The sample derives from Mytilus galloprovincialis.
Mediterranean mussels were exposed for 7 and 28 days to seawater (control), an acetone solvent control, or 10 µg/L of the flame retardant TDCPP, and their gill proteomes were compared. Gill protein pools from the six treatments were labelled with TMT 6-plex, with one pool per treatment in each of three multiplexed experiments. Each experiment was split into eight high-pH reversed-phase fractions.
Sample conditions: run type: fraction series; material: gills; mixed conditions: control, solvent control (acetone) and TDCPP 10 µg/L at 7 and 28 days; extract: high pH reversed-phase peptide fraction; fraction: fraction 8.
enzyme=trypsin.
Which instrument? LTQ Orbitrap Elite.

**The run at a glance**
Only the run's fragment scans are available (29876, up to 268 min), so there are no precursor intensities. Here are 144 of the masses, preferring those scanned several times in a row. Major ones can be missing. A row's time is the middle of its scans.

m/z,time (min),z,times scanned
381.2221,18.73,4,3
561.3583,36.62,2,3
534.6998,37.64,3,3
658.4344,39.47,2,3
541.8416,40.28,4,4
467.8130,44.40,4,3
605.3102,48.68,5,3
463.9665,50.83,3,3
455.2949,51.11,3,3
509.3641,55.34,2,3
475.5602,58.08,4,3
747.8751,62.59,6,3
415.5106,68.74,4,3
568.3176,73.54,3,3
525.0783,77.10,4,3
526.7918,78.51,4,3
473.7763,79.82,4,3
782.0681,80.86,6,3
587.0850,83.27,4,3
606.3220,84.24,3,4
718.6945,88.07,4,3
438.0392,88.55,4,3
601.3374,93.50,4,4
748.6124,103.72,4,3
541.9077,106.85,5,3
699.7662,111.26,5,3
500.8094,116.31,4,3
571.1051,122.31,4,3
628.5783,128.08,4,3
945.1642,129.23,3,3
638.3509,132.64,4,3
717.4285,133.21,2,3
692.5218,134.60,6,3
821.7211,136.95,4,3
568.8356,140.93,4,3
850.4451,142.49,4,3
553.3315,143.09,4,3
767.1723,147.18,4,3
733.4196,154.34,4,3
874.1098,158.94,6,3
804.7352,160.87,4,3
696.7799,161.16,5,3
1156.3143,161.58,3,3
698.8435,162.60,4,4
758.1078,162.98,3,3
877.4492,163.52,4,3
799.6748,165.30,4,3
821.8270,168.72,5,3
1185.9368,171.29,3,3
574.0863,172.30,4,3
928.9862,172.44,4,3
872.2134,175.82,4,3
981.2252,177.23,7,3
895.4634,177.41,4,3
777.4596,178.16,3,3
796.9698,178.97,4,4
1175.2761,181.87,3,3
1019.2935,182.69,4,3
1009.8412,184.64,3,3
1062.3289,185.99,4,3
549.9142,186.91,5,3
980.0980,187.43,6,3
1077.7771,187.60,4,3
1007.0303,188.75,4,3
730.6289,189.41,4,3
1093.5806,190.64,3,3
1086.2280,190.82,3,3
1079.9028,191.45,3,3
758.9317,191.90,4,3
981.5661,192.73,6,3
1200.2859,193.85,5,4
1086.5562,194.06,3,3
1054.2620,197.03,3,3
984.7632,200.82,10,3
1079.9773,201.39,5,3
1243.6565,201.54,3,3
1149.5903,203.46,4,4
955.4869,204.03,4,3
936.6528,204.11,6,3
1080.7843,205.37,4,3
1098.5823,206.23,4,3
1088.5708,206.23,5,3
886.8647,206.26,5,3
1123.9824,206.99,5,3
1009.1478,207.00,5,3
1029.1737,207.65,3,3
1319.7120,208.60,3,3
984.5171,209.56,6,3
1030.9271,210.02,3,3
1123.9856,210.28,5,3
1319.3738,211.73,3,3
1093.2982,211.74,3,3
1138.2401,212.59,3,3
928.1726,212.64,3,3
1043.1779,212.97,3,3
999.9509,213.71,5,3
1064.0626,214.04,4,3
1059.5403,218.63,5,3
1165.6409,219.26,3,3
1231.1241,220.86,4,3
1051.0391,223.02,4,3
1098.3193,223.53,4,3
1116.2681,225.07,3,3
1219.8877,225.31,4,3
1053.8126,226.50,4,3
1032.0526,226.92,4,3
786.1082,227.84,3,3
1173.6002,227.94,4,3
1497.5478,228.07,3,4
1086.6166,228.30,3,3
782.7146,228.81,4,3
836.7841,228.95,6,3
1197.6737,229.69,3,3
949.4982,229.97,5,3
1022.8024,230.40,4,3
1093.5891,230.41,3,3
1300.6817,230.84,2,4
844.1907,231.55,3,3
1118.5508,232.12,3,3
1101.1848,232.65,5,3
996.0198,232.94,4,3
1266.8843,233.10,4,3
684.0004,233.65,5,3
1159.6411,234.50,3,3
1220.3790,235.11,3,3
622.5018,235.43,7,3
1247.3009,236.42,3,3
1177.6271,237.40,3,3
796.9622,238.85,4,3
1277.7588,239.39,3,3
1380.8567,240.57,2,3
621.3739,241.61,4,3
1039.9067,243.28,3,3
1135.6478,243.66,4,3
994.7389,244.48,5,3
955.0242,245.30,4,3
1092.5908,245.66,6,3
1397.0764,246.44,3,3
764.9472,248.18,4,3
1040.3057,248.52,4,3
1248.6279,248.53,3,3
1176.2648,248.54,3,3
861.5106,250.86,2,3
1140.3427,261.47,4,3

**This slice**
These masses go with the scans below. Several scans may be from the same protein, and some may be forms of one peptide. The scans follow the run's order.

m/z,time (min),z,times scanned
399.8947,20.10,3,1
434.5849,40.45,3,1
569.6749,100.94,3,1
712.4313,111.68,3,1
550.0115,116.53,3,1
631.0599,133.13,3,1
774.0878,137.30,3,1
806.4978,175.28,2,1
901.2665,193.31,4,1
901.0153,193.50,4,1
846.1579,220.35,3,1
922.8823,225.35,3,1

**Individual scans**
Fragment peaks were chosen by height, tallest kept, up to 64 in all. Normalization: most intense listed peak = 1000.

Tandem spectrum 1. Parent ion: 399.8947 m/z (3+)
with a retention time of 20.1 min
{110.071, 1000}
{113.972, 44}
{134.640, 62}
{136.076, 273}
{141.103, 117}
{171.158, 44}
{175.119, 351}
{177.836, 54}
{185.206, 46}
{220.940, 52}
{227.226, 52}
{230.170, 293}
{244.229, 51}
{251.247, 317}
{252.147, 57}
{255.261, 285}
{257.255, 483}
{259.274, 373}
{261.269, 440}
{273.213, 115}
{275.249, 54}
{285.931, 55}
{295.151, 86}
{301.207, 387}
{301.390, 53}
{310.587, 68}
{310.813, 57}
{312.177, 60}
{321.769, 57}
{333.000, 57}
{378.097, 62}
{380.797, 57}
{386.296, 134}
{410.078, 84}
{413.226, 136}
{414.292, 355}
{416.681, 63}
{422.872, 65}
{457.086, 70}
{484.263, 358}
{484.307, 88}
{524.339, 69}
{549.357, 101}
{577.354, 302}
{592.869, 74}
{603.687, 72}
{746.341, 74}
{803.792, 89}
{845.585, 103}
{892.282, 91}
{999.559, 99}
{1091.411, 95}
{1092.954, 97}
Fragment ions: 110.07 [imm H], 301.21 [b1], 484.26 [y4], 414.29 [b2], 175.12 [y1], 577.35 [b3], 230.17 [tag ion], 136.08 [imm Y], 413.23 [y3], 386.30 [a2], 273.21 [a1], 549.36 [a3], 295.15 [y2-NH3], 312.18 [y2]
Possible peptides:
1) (+229.16)-AIYHATHR - 0.99

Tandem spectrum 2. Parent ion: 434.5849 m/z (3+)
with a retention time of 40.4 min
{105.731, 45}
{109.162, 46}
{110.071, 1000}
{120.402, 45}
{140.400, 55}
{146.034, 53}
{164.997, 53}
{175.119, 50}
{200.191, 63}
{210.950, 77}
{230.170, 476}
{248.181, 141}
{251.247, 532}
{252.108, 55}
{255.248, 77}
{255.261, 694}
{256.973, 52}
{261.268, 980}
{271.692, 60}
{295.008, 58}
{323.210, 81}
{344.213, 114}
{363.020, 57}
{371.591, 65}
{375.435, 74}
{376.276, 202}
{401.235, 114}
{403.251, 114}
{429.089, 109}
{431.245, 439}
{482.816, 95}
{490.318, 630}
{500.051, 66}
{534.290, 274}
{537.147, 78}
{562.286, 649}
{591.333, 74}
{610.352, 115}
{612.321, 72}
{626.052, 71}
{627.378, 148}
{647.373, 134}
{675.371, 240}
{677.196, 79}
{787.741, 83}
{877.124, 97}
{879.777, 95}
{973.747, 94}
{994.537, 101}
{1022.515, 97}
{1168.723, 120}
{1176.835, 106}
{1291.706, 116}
Fragment ions: 110.07 [imm H], 562.29 [b3], 490.32 [y2], 230.17 [tag ion], 431.25 [b2], 534.29 [a3], 675.37 [b4], 376.28 [y1], 627.38 [y3], 647.37 [a4], 610.35 [y3-NH3], 344.21 [b1], 403.25 [a2], 252.11 [HN internal]
Possible peptides:
1) (+229.16)-NSMIHNK(+229.16) - 0.90

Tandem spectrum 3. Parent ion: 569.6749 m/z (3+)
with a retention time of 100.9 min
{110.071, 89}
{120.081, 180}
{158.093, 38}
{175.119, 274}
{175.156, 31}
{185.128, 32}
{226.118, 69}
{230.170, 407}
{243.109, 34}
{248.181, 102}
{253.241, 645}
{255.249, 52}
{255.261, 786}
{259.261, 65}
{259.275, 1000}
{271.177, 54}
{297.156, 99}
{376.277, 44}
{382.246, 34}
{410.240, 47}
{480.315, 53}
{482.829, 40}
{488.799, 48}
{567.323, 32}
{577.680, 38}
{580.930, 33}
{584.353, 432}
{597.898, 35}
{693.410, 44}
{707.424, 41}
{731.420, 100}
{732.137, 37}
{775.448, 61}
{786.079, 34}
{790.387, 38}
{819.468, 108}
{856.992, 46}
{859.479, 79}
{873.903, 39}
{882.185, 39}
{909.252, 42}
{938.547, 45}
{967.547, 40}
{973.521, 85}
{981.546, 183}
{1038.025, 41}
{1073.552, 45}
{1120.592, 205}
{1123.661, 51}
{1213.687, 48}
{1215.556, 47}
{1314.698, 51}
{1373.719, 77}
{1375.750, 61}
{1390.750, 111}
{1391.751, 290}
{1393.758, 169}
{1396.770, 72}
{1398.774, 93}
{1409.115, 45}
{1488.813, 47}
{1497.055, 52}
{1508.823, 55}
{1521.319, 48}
Fragment ions: 584.35 [y5], 230.17 [tag ion], 175.12 [y1], 1120.59 [y9], 120.08 [imm F], 731.42 [y6], 297.16 [PQA internal], 973.52 [y8], 859.48 [y7], 271.18 [y2-NH3], 1123.66 [b5], 488.80 [b4 2+], 410.24 [PQAI internal], 158.09 [y1-NH3], 567.32 [y5-NH3]
Possible peptides:
1) (+229.16)-K(+229.16)FNQFPQAIR - 0.99

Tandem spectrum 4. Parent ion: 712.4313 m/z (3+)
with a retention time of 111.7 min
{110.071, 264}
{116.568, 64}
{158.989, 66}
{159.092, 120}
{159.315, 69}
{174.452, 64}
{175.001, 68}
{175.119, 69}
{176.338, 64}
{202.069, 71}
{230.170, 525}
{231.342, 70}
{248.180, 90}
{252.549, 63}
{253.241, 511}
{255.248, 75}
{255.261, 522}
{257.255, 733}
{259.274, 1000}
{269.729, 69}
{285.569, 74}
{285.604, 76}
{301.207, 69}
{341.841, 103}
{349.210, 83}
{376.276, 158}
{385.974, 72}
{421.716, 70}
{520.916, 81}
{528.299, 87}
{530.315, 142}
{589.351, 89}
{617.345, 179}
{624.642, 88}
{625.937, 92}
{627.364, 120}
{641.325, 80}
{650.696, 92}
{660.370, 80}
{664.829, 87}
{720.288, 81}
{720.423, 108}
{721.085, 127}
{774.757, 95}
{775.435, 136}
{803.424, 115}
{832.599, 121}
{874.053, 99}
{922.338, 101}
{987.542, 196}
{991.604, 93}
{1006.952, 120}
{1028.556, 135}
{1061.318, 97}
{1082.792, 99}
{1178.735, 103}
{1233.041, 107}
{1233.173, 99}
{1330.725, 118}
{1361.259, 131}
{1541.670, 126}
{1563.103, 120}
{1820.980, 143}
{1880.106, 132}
Fragment ions: 230.17 [tag ion], 987.54 [b8], 617.35 [b5], 376.28 [y1], 530.32 [b4], 832.60 [y3], 159.09 [imm W], 803.42 [b6], 589.35 [a5], 301.21 [b1]
Possible peptides:
1) (+229.16)-ATAGSWIASQTVK(+229.16)K(+229.16) - 0.90

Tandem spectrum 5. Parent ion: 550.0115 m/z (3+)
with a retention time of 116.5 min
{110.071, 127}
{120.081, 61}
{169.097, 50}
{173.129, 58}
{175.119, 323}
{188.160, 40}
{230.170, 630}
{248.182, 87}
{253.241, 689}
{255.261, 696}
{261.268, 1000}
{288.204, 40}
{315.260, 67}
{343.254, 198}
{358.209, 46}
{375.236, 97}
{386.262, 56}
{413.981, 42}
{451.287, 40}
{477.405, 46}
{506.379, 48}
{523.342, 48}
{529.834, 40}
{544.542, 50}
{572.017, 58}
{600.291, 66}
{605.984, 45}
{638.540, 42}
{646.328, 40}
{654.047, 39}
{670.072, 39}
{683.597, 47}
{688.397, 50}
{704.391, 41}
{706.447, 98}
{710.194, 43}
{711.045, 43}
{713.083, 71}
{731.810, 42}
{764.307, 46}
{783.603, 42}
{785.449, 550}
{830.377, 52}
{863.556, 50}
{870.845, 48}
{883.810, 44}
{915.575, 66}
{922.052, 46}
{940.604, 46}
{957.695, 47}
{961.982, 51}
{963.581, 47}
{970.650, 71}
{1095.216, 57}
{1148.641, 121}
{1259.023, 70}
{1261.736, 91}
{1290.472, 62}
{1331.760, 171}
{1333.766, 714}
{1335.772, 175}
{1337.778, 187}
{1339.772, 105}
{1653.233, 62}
Fragment ions: 230.17 [tag ion], 785.45 [y7], 175.12 [y1], 343.25 [b1], 375.24 [y3], 315.26 [a1], 688.40 [y6], 358.21 [y3-NH3], 288.20 [y2]
Possible peptides:
1) (+229.16)-LYK(+229.16)PALESLR - 0.99

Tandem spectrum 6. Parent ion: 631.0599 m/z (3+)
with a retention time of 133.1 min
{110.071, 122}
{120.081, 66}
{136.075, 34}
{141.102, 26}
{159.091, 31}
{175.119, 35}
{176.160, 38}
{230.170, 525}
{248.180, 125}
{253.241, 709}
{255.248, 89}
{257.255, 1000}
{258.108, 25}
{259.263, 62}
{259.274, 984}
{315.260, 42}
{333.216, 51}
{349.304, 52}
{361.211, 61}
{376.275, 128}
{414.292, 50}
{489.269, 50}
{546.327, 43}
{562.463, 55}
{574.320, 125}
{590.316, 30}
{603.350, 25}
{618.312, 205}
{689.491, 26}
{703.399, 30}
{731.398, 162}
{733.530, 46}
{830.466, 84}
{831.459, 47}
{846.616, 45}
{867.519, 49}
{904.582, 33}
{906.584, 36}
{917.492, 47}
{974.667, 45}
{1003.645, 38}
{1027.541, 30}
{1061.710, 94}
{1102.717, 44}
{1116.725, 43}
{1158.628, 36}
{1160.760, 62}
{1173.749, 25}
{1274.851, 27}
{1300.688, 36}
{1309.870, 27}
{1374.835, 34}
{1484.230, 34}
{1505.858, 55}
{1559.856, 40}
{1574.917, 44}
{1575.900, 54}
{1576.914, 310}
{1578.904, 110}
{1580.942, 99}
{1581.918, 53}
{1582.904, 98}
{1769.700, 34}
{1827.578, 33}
Fragment ions: 230.17 [tag ion], 618.31 [b3], 731.40 [b4], 376.28 [y1], 1061.71 [y5], 830.47 [b5], 1160.76 [y6], 361.21 [b1], 333.22 [a1], 489.27 [b2], 917.49 [b6], 733.53 [y2], 846.62 [y3], 974.67 [y4], 1158.63 [b8], 1027.54 [b7-H2O], 590.32 [a3], 703.40 [a4]
Possible peptides:
1) (+229.16)-MQEIVSQLK(+229.16)K(+229.16) - 0.99

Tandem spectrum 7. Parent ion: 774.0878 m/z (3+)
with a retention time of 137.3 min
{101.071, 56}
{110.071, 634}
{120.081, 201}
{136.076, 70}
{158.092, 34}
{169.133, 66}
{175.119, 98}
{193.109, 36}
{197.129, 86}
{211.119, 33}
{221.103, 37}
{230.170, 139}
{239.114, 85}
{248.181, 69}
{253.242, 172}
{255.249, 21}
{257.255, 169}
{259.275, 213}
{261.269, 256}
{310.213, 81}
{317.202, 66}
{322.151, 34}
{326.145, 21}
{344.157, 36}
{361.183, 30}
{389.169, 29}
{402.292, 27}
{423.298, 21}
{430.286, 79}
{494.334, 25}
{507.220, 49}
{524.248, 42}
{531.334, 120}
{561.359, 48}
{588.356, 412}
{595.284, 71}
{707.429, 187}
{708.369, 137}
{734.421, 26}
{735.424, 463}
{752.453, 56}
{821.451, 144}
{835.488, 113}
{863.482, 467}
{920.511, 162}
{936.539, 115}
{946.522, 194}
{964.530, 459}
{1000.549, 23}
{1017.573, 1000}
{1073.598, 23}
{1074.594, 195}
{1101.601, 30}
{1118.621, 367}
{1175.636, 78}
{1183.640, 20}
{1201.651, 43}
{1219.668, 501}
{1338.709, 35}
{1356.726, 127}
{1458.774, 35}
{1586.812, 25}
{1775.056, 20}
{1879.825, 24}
Fragment ions: 1017.57 [y9], 110.07 [imm H], 1219.67 [y11], 863.48 [b6], 735.42 [b5], 964.53 [b7], 588.36 [b4], 1118.62 [y10], 120.08 [imm F], 946.52 [b7-H2O], 707.43 [a5], 821.45 [y7], 230.17 [tag ion], 708.37 [y6], 1356.73 [y12], 531.33 [b3], 936.54 [a7], 835.49 [a6], 175.12 [y1], 197.13 [PV internal], 239.11 [TH internal], 310.21 [PVL internal], 430.29 [b2], 595.28 [y5], 136.08 [imm Y], 169.13 [PV-CO internal], 317.20 [b1], 101.07 [imm Q], 507.22 [y4-NH3], 1201.65 [y11-H2O], 524.25 [y4], 221.10 [TH-H2O internal], 344.16 [y3-NH3], 1338.71 [y12-H2O], 158.09 [y1-NH3], 211.12 [TH-CO internal], 361.18 [y3], 402.29 [a2], 494.33 [PVLLA internal], 1000.55 [y9-NH3], 423.30 [PVLL internal]
Possible peptides:
1) (+229.16)-SITGFQTHTTPVLLAYGER - 0.99

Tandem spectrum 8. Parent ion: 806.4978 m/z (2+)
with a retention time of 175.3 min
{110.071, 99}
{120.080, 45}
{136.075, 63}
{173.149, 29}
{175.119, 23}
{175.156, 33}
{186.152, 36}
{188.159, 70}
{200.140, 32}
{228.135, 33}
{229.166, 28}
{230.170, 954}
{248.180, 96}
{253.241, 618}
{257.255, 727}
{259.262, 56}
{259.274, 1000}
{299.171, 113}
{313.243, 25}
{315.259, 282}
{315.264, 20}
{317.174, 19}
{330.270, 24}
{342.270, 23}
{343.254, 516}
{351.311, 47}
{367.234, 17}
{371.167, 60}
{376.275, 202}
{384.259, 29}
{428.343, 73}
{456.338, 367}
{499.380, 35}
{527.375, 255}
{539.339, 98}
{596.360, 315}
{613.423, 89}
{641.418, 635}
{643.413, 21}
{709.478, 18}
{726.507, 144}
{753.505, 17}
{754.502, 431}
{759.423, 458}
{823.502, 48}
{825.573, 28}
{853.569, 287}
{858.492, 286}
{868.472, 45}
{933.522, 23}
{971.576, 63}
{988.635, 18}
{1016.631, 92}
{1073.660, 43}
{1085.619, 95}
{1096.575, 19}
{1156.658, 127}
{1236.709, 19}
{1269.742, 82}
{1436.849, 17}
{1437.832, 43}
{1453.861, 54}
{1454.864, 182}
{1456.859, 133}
Fragment ions: 230.17 [tag ion], 641.42 [b4], 343.25 [b1], 759.42 [y4], 754.50 [b5], 456.34 [b2], 596.36 [y3], 853.57 [b6], 858.49 [y5], 315.26 [a1], 527.38 [b3], 376.28 [y1], 726.51 [a5], 1156.66 [y8], 299.17 [LAN internal], 539.34 [y2], 1085.62 [y7], 1016.63 [b7], 613.42 [a4], 1269.74 [y9], 428.34 [a2], 136.08 [imm Y], 971.58 [y6], 1073.66 [b8], 499.38 [a3], 228.14 [NI internal], 200.14 [NI-CO internal], 825.57 [a6], 1236.71 [b9], 988.64 [a7]
Possible peptides:
1) (+229.16)-LLANIVYGYK(+229.16) - 0.99

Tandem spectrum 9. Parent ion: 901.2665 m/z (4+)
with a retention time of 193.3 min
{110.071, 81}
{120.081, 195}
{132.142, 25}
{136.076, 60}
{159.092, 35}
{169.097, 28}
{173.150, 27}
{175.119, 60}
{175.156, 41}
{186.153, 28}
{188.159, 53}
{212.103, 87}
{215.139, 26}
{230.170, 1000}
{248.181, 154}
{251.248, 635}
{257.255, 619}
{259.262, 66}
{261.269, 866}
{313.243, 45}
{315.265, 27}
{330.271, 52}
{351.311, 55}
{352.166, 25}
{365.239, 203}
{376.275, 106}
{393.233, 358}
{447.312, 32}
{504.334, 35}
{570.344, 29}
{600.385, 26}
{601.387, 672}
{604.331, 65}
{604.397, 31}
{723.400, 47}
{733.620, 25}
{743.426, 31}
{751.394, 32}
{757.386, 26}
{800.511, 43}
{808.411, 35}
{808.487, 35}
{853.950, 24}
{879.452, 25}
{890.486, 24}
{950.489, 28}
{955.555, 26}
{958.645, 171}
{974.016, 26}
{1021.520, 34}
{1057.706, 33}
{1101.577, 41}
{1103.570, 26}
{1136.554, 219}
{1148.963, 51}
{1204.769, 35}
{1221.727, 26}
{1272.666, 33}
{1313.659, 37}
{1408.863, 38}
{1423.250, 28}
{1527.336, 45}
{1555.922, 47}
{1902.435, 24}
Fragment ions: 230.17 [tag ion], 601.39 [y4], 393.23 [b1], 1136.55 [b9], 365.24 [a1], 120.08 [imm F], 958.65 [y5], 376.28 [y1], 604.33 [b3], 136.08 [imm Y], 723.40 [a4], 1555.92 [y10], 1408.86 [y9], 1204.77 [y7], 808.41 [b5], 504.33 [y3], 1021.52 [b8], 1272.67 [b20 2+], 1057.71 [y6], 751.39 [b4], 447.31 [y2], 604.40 [FVK(+229.16) internal], 570.34 [DK(+229.16)P internal], 950.49 [b7], 974.02 [b15 2+], 352.17 [FGF internal], 879.45 [b6]
Possible peptides:
1) (+229.16)-YPNFGAAADK(+229.16)PDGLAVFGFFVK(+229.16)PGAK(+229.16) as its M+1 isotope - 0.99

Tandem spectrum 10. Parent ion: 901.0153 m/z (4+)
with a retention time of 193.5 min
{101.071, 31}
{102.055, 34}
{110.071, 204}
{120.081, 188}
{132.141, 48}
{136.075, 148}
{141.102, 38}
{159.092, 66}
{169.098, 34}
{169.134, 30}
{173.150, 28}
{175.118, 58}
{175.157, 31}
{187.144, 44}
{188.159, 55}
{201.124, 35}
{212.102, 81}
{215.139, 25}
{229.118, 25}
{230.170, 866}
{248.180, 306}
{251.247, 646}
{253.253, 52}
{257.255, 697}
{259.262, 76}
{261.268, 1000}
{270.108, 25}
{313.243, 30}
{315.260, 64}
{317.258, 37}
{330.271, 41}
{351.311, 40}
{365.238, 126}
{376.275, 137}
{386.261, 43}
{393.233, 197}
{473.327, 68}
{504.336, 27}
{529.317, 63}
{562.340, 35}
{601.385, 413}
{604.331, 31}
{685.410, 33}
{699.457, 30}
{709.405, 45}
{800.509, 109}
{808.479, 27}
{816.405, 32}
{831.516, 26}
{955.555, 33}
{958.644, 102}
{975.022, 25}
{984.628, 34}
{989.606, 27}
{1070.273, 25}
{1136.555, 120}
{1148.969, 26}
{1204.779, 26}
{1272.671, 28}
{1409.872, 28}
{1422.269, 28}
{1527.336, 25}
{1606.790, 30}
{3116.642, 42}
Fragment ions: 230.17 [tag ion], 601.39 [y4], 393.23 [b1], 120.08 [imm F], 136.08 [imm Y], 376.28 [y1], 365.24 [a1], 1136.56 [b9], 958.64 [y5], 604.33 [b3], 1272.67 [b20 2+], 504.34 [y3], 1204.78 [y7], 1070.27 [y25 3+], 270.11 [PDG internal]
Possible peptides:
1) (+229.16)-YPNFGAAADK(+229.16)PDGLAVFGFFVK(+229.16)PGAK(+229.16) - 0.90

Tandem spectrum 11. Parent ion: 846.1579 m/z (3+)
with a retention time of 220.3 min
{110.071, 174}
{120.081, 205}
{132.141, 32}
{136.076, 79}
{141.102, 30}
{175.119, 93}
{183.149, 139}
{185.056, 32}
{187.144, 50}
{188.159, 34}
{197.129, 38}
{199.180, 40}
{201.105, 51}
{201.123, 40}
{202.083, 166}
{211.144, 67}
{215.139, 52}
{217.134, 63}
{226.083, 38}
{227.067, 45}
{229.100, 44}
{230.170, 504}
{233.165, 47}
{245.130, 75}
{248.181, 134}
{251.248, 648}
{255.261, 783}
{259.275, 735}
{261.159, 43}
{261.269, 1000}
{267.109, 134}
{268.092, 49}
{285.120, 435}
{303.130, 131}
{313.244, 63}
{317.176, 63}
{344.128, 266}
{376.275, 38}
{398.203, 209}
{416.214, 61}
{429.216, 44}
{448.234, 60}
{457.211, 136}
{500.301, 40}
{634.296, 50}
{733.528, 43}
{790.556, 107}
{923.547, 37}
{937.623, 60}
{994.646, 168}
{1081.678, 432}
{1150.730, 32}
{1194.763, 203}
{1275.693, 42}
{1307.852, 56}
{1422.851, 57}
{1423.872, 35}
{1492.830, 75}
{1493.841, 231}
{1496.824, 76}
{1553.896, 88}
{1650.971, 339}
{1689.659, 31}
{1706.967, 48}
Fragment ions: 230.17 [tag ion], 285.12 [b3-H2O], 1081.68 [y6], 1650.97 [y11], 344.13 [PMD internal], 398.20 [b4-H2O], 120.08 [imm F], 1194.76 [y7], 994.65 [y5], 202.08 [b2], 457.21 [LPMD internal], 303.13 [b3], 790.56 [y3], 416.21 [b4], 937.62 [y4], 1307.85 [y8], 733.53 [y2], 376.28 [y1], 185.06 [b2-NH3]
Possible peptides:
1) NSTIIFPLPMDLLSGFGK(+229.16)K(+229.16) - 0.99

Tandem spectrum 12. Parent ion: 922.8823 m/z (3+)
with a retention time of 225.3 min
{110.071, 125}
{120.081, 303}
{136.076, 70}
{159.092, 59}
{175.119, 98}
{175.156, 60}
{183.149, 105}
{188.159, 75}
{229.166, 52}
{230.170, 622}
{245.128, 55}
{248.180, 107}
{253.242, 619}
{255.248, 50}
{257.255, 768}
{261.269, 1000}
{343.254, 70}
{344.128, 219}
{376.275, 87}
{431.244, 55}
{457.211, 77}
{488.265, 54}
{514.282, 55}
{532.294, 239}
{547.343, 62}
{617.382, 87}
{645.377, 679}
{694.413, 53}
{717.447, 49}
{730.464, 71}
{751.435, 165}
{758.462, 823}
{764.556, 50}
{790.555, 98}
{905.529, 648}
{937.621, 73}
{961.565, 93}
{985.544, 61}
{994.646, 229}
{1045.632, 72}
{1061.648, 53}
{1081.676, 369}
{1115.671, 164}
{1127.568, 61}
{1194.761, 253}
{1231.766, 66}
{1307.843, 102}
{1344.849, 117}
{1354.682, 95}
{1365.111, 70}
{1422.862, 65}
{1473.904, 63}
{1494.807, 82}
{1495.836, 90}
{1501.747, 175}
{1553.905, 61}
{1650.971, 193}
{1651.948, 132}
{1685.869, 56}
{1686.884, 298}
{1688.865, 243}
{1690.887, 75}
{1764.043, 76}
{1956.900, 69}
Fragment ions: 758.46 [b5], 645.38 [b4], 905.53 [b6], 230.17 [tag ion], 1081.68 [y6], 120.08 [imm F], 1194.76 [y7], 532.29 [b3], 994.65 [y5], 344.13 [PMD internal], 1650.97 [y11], 1115.67 [b8], 1307.84 [y8], 790.56 [y3], 617.38 [a4], 376.28 [y1], 457.21 [LPMD internal], 1764.04 [y12], 937.62 [y4], 730.46 [a5], 1422.86 [y9], 1553.91 [y10], 985.54 [b7-NH3], 514.28 [b3-H2O], 245.13 [FP internal], 431.24 [b2]
Possible peptides:
1) (+229.16)-NSTIIFPLPMDLLSGFGK(+229.16)K(+229.16) as its M+1 isotope - 0.99

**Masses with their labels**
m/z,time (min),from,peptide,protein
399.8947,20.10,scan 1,(+229.16)-AIYHATHR,Proteasome subunit beta (A0A8B6FB32)
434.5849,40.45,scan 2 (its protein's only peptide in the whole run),(+229.16)-NSMIHNK(+229.16),type I protein arginine methyltransferase (A0A8B6E7Z6) (rests on one peptide)
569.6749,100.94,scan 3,(+229.16)-K(+229.16)FNQFPQAIR,26S proteasome non-ATPase regulatory subunit 2 (A0A8B6HPY9)
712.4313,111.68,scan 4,(+229.16)-ATAGSWIASQTVK(+229.16)K(+229.16),Proteasome subunit beta (A0A8B6FB32)
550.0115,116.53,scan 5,(+229.16)-LYK(+229.16)PALESLR,26S proteasome non-ATPase regulatory subunit 2 (A0A8B6HPY9)
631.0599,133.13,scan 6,(+229.16)-MQEIVSQLK(+229.16)K(+229.16),Myosin VI (A0A8B6H0Z6)
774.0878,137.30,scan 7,(+229.16)-SITGFQTHTTPVLLAYGER,26S proteasome non-ATPase regulatory subunit 2 (A0A8B6HPY9)
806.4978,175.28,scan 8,(+229.16)-LLANIVYGYK(+229.16),Proteasome subunit beta (A0A8B6FB32)
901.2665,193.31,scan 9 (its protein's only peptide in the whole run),(+229.16)-YPNFGAAADK(+229.16)PDGLAVFGFFVK(+229.16)PGAK(+229.16) as its M+1 isotope,Carbonic anhydrase (A0A8B6EJ38) (rests on one peptide)
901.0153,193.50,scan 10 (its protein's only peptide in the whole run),(+229.16)-YPNFGAAADK(+229.16)PDGLAVFGFFVK(+229.16)PGAK(+229.16),Carbonic anhydrase (A0A8B6EJ38) (rests on one peptide)
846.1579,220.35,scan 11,NSTIIFPLPMDLLSGFGK(+229.16)K(+229.16),Band 7 domain-containing protein (A0A8B6CWV3)
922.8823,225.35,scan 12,(+229.16)-NSTIIFPLPMDLLSGFGK(+229.16)K(+229.16) as its M+1 isotope,Band 7 domain-containing protein (A0A8B6CWV3)

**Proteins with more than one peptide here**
- Scans 1, 4 and 8: 3 peptides of Proteasome subunit beta (MGAL_10B088456, A0A8B6FB32). These scans cover residues 88-101, 150-159 and 227-234 of its 275 residues.
- Scans 3, 5 and 7: 3 peptides of 26S proteasome non-ATPase regulatory subunit 2 (MGAL_10B074769, A0A8B6HPY9). These scans cover residues 54-63, 242-251 and 854-872 of its 901 residues.